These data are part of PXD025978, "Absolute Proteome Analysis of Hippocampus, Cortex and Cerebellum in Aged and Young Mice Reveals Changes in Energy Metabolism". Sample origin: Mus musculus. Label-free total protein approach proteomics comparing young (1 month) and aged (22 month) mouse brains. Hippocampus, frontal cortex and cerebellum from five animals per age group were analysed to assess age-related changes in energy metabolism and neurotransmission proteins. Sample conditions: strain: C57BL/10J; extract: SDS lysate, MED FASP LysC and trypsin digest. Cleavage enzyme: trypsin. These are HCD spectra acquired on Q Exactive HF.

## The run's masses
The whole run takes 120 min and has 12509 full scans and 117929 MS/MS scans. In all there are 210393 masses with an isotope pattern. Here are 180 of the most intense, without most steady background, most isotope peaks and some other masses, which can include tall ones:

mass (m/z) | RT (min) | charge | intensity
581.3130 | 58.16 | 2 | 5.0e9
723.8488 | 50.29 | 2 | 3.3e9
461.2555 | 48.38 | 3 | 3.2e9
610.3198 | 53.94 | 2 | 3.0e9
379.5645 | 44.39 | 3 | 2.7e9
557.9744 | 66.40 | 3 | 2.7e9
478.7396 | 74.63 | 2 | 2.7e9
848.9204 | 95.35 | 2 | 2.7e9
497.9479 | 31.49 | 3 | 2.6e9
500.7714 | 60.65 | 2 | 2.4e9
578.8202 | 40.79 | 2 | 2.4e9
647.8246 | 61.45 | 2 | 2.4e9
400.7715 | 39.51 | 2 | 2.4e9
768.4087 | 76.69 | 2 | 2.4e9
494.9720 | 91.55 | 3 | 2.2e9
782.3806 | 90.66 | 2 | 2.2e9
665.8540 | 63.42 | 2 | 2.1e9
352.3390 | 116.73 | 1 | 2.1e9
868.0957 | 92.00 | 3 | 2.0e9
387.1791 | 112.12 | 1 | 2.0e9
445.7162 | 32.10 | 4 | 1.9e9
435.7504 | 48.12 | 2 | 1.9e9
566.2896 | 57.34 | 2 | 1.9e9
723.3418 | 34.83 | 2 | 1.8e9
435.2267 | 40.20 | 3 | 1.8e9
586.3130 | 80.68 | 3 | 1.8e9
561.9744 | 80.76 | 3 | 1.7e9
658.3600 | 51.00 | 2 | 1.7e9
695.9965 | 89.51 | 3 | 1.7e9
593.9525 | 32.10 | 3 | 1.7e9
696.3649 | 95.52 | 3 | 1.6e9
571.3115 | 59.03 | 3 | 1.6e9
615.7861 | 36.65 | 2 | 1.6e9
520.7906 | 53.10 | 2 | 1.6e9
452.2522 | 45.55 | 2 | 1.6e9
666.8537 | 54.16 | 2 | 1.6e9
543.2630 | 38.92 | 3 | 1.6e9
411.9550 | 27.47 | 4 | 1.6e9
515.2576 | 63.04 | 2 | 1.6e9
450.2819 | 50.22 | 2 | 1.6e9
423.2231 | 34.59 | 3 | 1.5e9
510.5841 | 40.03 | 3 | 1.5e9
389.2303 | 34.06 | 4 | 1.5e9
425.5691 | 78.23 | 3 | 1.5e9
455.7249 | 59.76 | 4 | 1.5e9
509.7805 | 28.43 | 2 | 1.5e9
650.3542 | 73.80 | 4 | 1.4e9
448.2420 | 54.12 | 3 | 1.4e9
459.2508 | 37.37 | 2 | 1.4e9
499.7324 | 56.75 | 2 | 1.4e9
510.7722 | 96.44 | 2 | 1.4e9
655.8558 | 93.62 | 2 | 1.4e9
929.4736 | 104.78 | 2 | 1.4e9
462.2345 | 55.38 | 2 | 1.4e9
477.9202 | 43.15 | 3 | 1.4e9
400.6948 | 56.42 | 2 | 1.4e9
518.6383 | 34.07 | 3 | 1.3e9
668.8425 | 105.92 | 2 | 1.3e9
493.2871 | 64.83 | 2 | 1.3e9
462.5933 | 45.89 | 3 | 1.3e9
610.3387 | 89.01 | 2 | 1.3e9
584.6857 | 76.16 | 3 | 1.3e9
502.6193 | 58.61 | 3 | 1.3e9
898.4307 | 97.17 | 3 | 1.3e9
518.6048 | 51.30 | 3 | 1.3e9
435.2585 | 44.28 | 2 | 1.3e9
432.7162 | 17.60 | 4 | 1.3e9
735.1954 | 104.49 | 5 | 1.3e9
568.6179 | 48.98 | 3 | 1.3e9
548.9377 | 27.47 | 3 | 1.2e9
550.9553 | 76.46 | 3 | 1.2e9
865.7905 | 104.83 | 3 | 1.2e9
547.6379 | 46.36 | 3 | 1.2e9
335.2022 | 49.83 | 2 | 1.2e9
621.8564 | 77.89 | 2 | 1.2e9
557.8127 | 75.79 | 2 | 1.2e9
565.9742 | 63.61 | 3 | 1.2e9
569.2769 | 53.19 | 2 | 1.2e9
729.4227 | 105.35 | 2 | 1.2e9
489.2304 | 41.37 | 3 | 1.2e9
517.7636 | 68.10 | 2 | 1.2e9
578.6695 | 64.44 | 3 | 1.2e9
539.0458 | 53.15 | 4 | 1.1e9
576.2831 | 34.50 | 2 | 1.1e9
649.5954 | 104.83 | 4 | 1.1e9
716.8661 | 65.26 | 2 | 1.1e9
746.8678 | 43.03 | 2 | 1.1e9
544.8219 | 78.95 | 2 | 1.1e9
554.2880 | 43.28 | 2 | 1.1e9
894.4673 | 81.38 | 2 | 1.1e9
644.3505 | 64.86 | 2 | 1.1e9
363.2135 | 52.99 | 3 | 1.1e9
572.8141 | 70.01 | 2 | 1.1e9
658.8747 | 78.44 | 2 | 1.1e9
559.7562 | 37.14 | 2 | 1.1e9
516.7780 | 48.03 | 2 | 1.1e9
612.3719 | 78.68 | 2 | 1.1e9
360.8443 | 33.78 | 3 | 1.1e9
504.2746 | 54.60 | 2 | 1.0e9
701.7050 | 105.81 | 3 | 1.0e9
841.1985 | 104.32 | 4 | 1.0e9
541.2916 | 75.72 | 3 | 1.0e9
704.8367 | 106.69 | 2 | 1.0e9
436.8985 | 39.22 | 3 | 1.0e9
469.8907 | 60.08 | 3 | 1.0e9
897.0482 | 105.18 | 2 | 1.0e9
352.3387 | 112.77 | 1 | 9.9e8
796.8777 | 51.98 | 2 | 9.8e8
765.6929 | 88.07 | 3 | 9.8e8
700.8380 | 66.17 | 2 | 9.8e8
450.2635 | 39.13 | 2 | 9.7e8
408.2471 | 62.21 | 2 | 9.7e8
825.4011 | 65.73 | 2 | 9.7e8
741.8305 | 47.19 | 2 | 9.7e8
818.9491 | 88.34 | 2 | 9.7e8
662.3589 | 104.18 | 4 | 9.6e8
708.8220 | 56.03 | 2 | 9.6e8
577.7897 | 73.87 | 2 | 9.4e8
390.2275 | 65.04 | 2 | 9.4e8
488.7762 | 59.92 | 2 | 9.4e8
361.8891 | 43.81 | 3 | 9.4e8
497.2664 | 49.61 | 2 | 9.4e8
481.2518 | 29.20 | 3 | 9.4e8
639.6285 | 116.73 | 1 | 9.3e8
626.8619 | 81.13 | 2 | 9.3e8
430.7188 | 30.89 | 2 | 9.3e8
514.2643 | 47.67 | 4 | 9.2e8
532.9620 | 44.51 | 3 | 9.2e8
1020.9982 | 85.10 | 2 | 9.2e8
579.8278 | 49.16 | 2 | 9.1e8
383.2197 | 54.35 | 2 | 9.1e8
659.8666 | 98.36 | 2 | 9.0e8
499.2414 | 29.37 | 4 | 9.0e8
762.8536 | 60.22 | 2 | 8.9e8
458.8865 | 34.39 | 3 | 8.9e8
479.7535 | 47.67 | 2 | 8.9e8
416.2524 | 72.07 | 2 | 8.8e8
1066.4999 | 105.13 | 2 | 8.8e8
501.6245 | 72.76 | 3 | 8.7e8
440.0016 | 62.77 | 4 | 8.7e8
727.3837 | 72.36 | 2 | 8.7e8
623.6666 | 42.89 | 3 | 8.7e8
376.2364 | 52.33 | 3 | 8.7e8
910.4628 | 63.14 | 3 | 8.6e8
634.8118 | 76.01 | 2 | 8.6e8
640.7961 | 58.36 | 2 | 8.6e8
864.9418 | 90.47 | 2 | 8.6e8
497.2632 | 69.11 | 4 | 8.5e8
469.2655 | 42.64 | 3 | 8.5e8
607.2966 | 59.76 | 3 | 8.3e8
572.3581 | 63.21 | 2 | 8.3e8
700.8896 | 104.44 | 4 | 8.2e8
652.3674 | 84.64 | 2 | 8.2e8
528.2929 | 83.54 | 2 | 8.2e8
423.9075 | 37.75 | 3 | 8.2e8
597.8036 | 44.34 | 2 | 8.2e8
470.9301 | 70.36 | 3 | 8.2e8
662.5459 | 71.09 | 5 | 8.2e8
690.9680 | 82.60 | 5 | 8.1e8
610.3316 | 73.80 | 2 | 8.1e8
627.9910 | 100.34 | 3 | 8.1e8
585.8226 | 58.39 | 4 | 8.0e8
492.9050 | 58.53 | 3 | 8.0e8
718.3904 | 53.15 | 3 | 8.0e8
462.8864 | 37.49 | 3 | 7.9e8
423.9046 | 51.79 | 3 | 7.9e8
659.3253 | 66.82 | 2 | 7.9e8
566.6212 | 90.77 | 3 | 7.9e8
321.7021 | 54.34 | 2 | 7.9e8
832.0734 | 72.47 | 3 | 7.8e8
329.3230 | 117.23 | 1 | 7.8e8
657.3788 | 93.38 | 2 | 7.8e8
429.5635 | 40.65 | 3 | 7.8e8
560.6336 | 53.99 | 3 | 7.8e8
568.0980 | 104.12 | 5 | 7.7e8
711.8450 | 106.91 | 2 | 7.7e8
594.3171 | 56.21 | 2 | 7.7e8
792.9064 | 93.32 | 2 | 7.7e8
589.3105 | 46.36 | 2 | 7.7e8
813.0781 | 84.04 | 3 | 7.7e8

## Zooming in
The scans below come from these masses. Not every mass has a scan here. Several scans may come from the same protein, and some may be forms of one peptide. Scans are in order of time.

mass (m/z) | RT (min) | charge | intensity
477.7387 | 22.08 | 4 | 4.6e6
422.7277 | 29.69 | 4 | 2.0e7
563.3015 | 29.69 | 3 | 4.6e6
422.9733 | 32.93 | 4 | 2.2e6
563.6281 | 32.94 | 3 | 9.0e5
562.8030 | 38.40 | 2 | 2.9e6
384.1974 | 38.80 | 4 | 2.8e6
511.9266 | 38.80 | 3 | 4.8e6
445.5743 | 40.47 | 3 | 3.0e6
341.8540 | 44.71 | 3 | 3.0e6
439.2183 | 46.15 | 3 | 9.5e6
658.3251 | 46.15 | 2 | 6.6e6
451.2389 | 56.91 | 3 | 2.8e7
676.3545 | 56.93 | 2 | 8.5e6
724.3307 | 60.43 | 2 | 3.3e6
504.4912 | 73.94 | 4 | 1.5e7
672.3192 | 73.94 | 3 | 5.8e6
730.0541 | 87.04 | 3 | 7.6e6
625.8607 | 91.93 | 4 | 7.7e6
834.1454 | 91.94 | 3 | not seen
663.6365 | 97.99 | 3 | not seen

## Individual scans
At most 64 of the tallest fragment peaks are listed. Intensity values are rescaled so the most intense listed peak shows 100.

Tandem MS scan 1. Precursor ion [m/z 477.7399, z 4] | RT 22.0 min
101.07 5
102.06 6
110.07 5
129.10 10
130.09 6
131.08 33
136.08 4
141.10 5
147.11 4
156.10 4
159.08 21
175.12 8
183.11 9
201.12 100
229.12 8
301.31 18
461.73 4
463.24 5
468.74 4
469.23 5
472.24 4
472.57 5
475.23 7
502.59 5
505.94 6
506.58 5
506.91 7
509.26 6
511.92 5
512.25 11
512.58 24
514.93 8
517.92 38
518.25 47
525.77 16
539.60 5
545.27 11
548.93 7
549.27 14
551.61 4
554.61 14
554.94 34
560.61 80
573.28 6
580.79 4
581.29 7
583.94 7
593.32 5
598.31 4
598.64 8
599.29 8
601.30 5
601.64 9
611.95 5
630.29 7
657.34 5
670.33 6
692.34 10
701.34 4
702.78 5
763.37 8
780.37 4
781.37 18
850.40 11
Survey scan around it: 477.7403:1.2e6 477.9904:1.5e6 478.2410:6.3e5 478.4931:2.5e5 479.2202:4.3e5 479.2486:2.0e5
Matched peaks: no ion series assigned
Candidate sequences: not identified

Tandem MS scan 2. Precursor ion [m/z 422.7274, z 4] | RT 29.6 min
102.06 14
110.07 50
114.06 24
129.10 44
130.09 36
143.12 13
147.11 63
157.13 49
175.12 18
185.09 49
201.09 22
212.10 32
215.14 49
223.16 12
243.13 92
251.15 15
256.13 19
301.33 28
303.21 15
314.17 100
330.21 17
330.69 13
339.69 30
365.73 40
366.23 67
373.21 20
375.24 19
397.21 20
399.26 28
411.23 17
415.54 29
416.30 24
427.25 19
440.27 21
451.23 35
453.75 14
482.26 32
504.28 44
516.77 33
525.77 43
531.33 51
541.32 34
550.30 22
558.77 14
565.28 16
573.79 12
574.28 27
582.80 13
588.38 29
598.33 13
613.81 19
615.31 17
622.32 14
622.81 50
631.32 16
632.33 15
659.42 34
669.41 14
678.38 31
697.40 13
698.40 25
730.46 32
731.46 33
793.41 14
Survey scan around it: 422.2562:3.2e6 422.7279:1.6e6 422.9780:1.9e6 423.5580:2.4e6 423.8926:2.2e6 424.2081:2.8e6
Matched peaks: 147.11 y1; 303.21 y2; 440.27 y3; 541.32 y4; 678.38 y5; 339.69 y5²⁺; 793.41 y6; 397.21 y6²⁺; 453.75 y7²⁺; 482.26 y8²⁺; 525.77 y9²⁺; 582.80 y10²⁺; 631.32 y11²⁺; 243.13 b2; 314.17 b3; 427.25 b4; 574.28 b11²⁺; 129.10 y1-H2O; 130.09 y1-NH3; 330.69 y5-H2O²⁺; 516.77 y9-H2O²⁺; 573.79 y10-H2O²⁺; 622.32 y11-H2O²⁺; 622.81 y11-NH3²⁺; 565.28 b11-H2O²⁺; 215.14 a2; 399.26 a4; 201.09 int(EA); 212.10 int(PN); 411.23 int(EAIP); 102.06 imm. E; 110.07 imm. H
Candidate sequences:
- LEAIPNSGLDHTHRK, 99%

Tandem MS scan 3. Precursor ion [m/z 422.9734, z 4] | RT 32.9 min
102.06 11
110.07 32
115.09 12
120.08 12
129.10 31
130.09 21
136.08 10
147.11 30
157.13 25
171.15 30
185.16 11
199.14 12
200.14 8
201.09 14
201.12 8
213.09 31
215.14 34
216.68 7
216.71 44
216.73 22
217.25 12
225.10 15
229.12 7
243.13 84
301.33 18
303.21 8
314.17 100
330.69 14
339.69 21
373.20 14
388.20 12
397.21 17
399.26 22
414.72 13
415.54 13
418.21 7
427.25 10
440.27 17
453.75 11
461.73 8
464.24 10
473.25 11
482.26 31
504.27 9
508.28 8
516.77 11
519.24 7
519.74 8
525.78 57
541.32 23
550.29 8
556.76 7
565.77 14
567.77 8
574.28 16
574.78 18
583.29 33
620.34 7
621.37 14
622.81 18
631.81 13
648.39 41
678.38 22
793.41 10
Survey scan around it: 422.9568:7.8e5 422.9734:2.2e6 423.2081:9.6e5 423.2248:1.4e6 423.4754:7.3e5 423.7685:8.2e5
Relative to scan 2, the neutral mass is about 0.98 Da heavier. Shared peaks include scan 2's y4, y5, y5²⁺, y6, y6²⁺, y7²⁺, y8²⁺ and y9²⁺. Moved by the same mass, divided by the ion's charge: that scan's b11²⁺ to 574.78, y10²⁺ to 583.29, y11²⁺ to 631.81.
Matched peaks: 147.11 y1; 303.21 y2; 440.27 y3; 541.32 y4; 678.38 y5; 339.69 y5²⁺; 793.41 y6; 397.21 y6²⁺; 453.75 y7²⁺; 482.26 y8²⁺; 525.78 y9²⁺; 583.29 y10²⁺; 631.81 y11²⁺; 243.13 b2; 314.17 b3; 427.25 b4; 574.78 b11²⁺; 129.10 y1-H2O; 130.09 y1-NH3; 330.69 y5-H2O²⁺; 388.20 y6-H2O²⁺; 473.25 y8-H2O²⁺; 516.77 y9-H2O²⁺; 574.28 y10-H2O²⁺; 622.81 y11-H2O²⁺; 565.77 b11-H2O²⁺; 215.14 a2; 399.26 a4; 201.09 int(EA); 201.12 int(LD-CO); 213.09 int(PN(deam)); 229.12 int(LD); 102.06 imm. E; 110.07 imm. H
Candidate sequences:
- LEAIPN(deam)SGLDHTHRK, 99%

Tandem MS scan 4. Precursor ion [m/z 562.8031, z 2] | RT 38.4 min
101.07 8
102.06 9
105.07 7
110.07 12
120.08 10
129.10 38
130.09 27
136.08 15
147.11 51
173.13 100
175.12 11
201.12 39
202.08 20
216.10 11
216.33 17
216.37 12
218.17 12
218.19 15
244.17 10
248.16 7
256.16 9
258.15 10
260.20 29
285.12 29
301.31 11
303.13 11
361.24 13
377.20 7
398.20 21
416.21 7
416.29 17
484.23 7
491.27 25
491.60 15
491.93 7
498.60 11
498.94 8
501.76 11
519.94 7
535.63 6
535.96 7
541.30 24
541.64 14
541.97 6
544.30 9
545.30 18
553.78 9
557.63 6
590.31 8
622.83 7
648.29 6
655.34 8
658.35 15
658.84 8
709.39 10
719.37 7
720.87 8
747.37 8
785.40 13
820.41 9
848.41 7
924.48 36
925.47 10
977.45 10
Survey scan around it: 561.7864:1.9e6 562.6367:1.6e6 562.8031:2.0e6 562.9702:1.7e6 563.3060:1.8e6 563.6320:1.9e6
Matched peaks: no ion series assigned
Candidate sequences: no confident match

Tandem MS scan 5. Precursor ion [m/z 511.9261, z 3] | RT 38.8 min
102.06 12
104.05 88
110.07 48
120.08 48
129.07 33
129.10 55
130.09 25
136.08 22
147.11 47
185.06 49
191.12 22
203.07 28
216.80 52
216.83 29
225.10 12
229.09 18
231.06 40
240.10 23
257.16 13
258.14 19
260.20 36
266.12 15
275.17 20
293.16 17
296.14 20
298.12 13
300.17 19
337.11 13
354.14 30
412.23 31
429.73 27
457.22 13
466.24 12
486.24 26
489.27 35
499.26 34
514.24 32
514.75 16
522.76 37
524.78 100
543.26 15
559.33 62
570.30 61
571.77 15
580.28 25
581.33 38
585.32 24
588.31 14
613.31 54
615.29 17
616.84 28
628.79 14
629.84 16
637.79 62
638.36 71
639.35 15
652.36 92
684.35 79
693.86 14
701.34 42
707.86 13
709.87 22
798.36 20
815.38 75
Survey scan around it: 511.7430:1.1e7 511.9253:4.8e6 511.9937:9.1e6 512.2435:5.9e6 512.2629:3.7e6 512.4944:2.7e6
Matched peaks: 147.11 y1; 260.20 y2; 559.33 y9²⁺; 616.84 y10²⁺; 652.36 y11²⁺; 709.87 y12²⁺; 231.06 b2; 580.28 b10²⁺; 637.79 b11²⁺; 129.10 y1-H2O; 130.09 y1-NH3; 571.77 b10-NH3²⁺; 628.79 b11-H2O²⁺; 203.07 a2; 136.08 imm. Y
Candidate sequences:
- DDADLPRGRYDIK, 99%
Another precursor seems to contribute: AFTHGVAMSGGGGVNMASHQK (4+), giving 275.17 y2; 412.23 y3; 457.22 b4; 499.26 y4; 514.24 b5; 570.30 y5; 613.31 b6; 684.35 b7; 701.34 y6; 815.38 b8

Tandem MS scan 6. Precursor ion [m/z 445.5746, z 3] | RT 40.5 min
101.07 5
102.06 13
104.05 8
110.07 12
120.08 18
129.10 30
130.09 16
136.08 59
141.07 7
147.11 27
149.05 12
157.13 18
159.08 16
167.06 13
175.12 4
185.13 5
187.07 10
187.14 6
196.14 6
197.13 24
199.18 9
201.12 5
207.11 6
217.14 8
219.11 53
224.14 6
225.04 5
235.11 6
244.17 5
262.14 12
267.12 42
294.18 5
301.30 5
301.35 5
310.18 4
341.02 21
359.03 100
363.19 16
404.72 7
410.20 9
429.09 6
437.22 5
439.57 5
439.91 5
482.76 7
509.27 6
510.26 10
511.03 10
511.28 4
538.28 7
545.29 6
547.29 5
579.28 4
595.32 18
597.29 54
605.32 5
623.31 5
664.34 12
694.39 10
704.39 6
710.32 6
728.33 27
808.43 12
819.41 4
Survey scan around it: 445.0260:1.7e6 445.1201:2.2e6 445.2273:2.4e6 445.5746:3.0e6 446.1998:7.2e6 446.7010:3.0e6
Matched peaks: 147.11 y1; 310.18 y2; 595.32 y4; 694.39 y5; 808.43 y6; 404.72 y6²⁺; 482.76 y8²⁺; 547.29 y9²⁺; 129.10 y1-H2O; 130.09 y1-NH3; 538.28 y9-H2O²⁺; 224.14 b2-H2O; 410.20 b4-H2O; 509.27 b5-H2O; 510.26 b5-NH3; 623.31 b6-H2O; 101.07 a1; 439.57 precursor-H2O³⁺; 102.06 imm. E; 136.08 imm. Y; 439.91 precursor-H2O³⁺ isotope
Candidate sequences:
- QLEGVNVERYK, 99%

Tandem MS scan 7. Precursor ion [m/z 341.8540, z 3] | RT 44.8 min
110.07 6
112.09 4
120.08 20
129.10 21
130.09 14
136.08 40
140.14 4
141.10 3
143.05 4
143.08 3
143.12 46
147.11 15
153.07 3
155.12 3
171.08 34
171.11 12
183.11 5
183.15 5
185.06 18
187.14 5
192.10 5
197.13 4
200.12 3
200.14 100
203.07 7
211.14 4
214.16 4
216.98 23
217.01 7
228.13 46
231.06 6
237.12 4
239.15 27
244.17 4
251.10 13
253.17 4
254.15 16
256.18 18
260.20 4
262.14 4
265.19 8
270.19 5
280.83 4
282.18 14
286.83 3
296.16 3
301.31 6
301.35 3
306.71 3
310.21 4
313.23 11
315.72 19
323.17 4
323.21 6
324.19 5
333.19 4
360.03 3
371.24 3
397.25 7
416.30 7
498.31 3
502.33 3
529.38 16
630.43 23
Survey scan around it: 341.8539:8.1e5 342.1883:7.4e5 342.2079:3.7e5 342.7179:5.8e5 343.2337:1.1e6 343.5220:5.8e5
Matched peaks: 147.11 y1; 260.20 y2; 416.30 y3; 529.38 y4; 265.19 y4²⁺; 630.43 y5; 315.72 y5²⁺; 397.25 y6²⁺; 231.06 b2; 129.10 y1-H2O; 130.09 y1-NH3; 200.14 y3-NH3²⁺; 306.71 y5-H2O²⁺; 203.07 a2; 371.24 int(TLR); 112.09 imm. R-NH3; 136.08 imm. Y
Candidate sequences:
- DDYTLRIK, 99%

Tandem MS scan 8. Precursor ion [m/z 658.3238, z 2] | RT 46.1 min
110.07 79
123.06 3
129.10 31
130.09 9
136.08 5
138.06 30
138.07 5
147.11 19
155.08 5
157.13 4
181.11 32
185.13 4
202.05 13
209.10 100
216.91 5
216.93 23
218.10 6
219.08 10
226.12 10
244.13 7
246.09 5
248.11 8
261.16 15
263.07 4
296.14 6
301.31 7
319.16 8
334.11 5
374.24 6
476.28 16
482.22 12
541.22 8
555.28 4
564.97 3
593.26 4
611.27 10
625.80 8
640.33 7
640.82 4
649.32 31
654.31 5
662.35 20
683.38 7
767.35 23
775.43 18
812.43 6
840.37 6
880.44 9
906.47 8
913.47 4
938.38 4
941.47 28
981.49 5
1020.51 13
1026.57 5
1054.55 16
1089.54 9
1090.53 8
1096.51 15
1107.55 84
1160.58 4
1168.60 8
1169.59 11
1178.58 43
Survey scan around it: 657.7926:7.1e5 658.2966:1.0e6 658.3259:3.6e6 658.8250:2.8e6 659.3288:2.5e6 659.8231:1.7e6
Matched peaks: 476.28 y4; 662.35 y6; 775.43 y7; 906.47 y8; 1020.51 y9; 1107.55 y10; 1178.58 y11; 209.10 b2; 296.14 b3; 541.22 b5; 654.31 b6; 840.37 b8; 555.28 b10²⁺; 1089.54 y10-H2O; 1090.53 y10-NH3; 1160.58 y11-H2O; 181.11 a2; 649.32 precursor-H2O²⁺; 218.10 int(NM-CO); 246.09 int(NM); 110.07 imm. H
Candidate sequences:
- HASNMLGELRTS, 99%

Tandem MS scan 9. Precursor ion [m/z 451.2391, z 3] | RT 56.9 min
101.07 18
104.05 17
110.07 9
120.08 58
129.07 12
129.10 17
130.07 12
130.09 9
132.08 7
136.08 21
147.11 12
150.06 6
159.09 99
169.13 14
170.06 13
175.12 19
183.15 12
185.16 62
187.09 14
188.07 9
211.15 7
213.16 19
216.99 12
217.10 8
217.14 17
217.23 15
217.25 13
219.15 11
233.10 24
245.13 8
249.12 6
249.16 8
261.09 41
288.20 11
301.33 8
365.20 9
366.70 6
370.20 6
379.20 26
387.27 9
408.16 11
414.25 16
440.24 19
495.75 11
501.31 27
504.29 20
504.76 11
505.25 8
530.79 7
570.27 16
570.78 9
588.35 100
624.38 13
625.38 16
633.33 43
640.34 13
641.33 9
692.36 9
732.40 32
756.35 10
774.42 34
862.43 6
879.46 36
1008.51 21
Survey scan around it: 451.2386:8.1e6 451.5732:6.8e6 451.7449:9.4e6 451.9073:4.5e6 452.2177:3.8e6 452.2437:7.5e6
Matched peaks: 147.11 y1; 504.29 y4; 633.33 y5; 732.40 y6; 366.70 y6²⁺; 879.46 y7; 440.24 y7²⁺; 1008.51 y8; 504.76 y8²⁺; 213.16 b2; 129.10 y1-H2O; 130.09 y1-NH3; 495.75 y8-H2O²⁺; 185.16 a2; 408.16 int(MEF); 104.05 imm. M; 120.08 imm. F
Candidate sequences:
- VLMEFVENSRK, 99%

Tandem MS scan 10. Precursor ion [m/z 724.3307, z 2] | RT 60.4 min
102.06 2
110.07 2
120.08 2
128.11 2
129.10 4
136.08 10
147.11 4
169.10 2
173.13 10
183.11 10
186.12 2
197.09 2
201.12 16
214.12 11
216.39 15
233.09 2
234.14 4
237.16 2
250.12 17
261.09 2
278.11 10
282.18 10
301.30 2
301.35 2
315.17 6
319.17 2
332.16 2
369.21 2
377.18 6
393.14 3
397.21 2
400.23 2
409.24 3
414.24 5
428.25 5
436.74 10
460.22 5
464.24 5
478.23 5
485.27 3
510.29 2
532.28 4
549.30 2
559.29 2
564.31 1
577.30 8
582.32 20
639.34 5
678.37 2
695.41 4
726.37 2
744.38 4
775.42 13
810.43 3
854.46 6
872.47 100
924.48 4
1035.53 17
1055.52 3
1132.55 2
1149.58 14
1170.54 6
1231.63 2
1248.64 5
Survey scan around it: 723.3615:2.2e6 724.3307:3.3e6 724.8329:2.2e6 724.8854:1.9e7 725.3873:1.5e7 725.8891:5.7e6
Matched peaks: 147.11 y1; 234.14 y2; 428.25 y4; 485.27 y5; 582.32 y6; 695.41 y7; 810.43 y8; 924.48 y9; 1055.52 y10; 1170.54 y11; 278.11 b2; 393.14 b3; 129.10 y1-H2O; 564.31 y6-H2O; 397.21 y8-NH3²⁺; 261.09 b2-NH3; 250.12 a2; 136.08 imm. Y
Candidate sequences:
- NYDMNDLPGPPSK, 99%

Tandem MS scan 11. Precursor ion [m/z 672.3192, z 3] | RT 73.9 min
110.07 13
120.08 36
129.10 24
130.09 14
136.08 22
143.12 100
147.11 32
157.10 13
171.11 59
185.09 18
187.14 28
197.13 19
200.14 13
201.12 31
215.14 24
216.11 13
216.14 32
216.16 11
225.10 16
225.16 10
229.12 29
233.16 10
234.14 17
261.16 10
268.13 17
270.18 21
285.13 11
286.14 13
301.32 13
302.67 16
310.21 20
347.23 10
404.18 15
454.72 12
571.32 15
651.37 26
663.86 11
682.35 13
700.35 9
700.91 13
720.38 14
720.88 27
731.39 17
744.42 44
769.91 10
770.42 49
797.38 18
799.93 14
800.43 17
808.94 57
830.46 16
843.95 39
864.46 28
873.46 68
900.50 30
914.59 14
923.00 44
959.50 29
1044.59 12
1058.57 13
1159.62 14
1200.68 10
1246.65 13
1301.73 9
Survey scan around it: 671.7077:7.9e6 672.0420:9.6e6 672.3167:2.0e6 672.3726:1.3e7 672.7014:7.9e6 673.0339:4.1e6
Matched peaks: 147.11 y1; 682.35 y5; 797.38 y6; 285.13 b2; 454.72 b7²⁺; 129.10 y1-H2O; 130.09 y1-NH3; 404.18 b3-H2O; 110.07 imm. H; 120.08 imm. F; 136.08 imm. Y
Candidate sequences:
- HFHPLFEYFDYESRK, 90%
Another precursor seems to contribute: GIVEESVTGVHRLYQLSK (3+), giving 171.11 b2; 234.14 y2; 270.18 b3; 347.23 y3; 1044.59 y8; 1200.68 y10; 1301.73 y11

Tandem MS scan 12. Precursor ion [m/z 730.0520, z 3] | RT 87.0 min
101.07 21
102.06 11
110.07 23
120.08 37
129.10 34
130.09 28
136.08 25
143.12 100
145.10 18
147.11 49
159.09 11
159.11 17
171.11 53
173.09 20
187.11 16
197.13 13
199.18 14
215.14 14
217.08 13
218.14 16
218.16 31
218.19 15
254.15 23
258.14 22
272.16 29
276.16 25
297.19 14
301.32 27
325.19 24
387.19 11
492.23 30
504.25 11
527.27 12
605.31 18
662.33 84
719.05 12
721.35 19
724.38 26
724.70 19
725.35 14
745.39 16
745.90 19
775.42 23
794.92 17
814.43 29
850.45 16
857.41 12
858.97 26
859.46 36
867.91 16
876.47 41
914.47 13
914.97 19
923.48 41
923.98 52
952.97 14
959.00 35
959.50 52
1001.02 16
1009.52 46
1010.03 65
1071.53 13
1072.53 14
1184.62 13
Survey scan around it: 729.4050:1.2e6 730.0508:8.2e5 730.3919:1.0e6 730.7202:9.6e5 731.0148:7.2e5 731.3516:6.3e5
Matched peaks: 147.11 y1; 276.16 y2; 492.23 y4; 605.31 y5; 662.33 y6; 775.42 y7; 876.47 y8; 745.39 y13²⁺; 794.92 y14²⁺; 858.97 y15²⁺; 923.48 y16²⁺; 959.00 y17²⁺; 1009.52 y18²⁺; 171.11 b2; 272.16 b3; 1071.53 b10; 1184.62 b11; 129.10 y1-H2O; 130.09 y1-NH3; 258.14 y2-H2O; 387.19 y3-H2O; 850.45 y15-NH3²⁺; 914.47 y16-H2O²⁺; 914.97 y16-NH3²⁺; 1001.02 y18-NH3²⁺; 254.15 b3-H2O; 325.19 b4-H2O; 527.27 b10-H2O²⁺; 143.12 a2; 724.38 precursor-NH3³⁺; 145.10 int(TA-CO); 173.09 int(TA); 197.13 int(LT-H2O); 215.14 int(LT); 217.08 int(TD); 101.07 imm. Q; 102.06 imm. E; 745.90 y13²⁺ isotope; 859.46 y15²⁺ isotope; 923.98 y16²⁺ isotope; 959.50 y17²⁺ isotope; 1010.03 y18²⁺ isotope; 1072.53 b10 isotope
Candidate sequences:
- GLTAEQVRTDLQTLGLSEEK, 99%

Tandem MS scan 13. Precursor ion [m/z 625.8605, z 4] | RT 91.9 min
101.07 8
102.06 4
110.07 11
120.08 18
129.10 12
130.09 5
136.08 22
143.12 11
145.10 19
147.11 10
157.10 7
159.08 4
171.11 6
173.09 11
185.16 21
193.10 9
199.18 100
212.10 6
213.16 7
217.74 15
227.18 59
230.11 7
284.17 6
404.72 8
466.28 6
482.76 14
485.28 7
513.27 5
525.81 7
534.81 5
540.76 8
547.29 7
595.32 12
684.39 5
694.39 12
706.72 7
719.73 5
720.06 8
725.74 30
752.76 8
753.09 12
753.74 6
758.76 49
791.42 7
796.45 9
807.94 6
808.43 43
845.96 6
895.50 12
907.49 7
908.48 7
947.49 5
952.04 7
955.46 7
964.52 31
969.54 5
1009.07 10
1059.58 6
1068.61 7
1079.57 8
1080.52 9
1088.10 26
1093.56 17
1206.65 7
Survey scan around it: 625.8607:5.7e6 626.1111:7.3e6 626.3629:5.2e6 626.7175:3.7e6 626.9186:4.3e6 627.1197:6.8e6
Compared with scan 6, this peptide measures about 1165.71 Da heavier. The peaks in common include that scan's y1, y4, y5, y6, y6²⁺, y8²⁺ and y9²⁺.
Matched peaks: 147.11 y1; 466.28 y3; 595.32 y4; 694.39 y5; 808.43 y6; 404.72 y6²⁺; 907.49 y7; 964.52 y8; 482.76 y8²⁺; 1093.56 y9; 547.29 y9²⁺; 1206.65 y10; 845.96 y14²⁺; 895.50 y15²⁺; 952.04 y16²⁺; 1009.07 y17²⁺; 1059.58 y18²⁺; 706.72 y18³⁺; 1088.10 y19²⁺; 725.74 y19³⁺; 758.76 y20³⁺; 796.45 y21³⁺; 227.18 b2; 129.10 y1-H2O; 130.09 y1-NH3; 791.42 y6-NH3; 947.49 y8-NH3; 1079.57 y19-NH3²⁺; 199.18 a2; 157.10 int(VG); 159.08 int(GT); 185.16 int(LV-CO); 213.16 int(LV); 101.07 imm. Q; 102.06 imm. E; 136.08 imm. Y
Candidate sequences:
- ILVGTNLVRLSQLEGVNVERYK, 99%

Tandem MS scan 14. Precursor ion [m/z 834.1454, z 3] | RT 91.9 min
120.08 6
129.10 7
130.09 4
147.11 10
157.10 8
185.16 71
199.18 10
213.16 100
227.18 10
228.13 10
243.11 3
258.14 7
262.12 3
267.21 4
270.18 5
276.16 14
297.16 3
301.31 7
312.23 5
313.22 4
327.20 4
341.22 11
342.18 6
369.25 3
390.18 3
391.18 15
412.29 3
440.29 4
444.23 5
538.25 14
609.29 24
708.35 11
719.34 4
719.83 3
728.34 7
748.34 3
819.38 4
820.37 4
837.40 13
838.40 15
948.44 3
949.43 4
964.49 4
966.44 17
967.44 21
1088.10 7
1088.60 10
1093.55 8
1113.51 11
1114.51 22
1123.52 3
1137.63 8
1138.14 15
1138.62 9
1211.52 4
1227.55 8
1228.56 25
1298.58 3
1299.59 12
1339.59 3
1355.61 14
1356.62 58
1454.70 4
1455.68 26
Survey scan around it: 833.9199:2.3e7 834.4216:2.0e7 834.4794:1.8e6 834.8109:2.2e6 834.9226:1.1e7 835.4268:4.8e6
Same neutral mass as scan 13, at another charge and at about the same time. The peaks in common include scan 13's b2, y1, y9 and y19²⁺.
Matched peaks: 147.11 y1; 1093.55 y9; 1088.10 y19²⁺; 1137.63 y20²⁺; 227.18 b2; 129.10 y1-H2O; 130.09 y1-NH3; 199.18 a2; 1088.60 y19²⁺ isotope; 1138.14 y20²⁺ isotope
Candidate sequences:
- ILVGTNLVRLSQLEGVNVERYK, 60%
Another precursor seems to contribute: VLVGANFEEVAFDEK (2+), giving 213.16 b2; 276.16 y2; 312.23 b3; 369.25 b4; 391.18 y3; 440.29 b5; 538.25 y4; 609.29 y5; 708.35 y6; 837.40 y7; 966.44 y8; 1113.51 y9; 1227.55 y10; 1355.61 y12

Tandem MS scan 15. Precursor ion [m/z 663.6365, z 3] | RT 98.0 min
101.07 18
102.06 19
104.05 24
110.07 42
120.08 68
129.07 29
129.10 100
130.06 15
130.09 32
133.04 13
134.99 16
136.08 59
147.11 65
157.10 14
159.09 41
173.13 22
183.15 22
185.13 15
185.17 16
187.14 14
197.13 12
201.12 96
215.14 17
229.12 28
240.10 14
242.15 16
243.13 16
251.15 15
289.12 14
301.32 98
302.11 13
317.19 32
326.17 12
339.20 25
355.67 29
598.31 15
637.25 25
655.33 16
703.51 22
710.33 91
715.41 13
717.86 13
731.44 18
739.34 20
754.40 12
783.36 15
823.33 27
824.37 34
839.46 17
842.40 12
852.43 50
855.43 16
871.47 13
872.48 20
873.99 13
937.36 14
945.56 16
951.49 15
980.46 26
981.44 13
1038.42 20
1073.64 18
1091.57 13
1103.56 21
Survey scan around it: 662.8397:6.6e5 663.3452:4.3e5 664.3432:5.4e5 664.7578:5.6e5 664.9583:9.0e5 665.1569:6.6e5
Matched peaks: no ion series assigned
Candidate sequences: not identified

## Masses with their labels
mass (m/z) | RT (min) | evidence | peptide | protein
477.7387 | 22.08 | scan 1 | unlabelled | -
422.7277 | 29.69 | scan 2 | LEAIPNSGLDHTHRK | Slc44a1
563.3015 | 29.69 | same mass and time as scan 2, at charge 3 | LEAIPNSGLDHTHRK | Slc44a1
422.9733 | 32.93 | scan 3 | LEAIPN(deam)SGLDHTHRK | Slc44a1
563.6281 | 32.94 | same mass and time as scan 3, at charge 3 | LEAIPN(deam)SGLDHTHRK | Slc44a1
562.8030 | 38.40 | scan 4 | unlabelled | -
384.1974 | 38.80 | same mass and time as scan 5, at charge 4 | DDADLPRGRYDIK | Robo2
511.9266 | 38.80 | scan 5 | DDADLPRGRYDIK | Robo2
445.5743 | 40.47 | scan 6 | QLEGVNVERYK | Vps35
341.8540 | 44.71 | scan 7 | DDYTLRIK | Robo2
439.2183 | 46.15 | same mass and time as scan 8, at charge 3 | HASNMLGELRTS | Vps35
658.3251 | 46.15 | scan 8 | HASNMLGELRTS | Vps35
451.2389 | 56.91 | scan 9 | VLMEFVENSRK | Slc44a1
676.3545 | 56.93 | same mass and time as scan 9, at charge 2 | VLMEFVENSRK | Slc44a1
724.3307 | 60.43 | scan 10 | NYDMNDLPGPPSK | Robo2
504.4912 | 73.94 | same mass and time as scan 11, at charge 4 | HFHPLFEYFDYESRK | Vps35
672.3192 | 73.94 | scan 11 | HFHPLFEYFDYESRK | Vps35
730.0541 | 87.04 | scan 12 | GLTAEQVRTDLQTLGLSEEK | Commd7
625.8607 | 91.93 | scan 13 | ILVGTNLVRLSQLEGVNVERYK | Vps35
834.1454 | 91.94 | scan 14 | ILVGTNLVRLSQLEGVNVERYK (uncertain) | Vps35, if the peptide is right
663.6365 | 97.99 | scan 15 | unlabelled | -

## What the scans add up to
- Scans 2, 3 and 9: 2 peptides of Choline transporter-like protein 1 (Slc44a1, Q6X893). These scans cover residues 75-89 and 620-630 of its 653 residues.
- Scans 5, 7 and 10: 3 peptides of Roundabout homolog 2 (Robo2, Q7TPD3). These scans cover residues 261-281 and 519-531 of its 1470 residues.
- Scans 6, 8, 11 and 13: 4 peptides of Vacuolar protein sorting-associated protein 35 (Vps35, Q9EQH3). These scans cover residues 45-56, 218-239 and 420-434 of its 796 residues. Scan 14 may belong here too.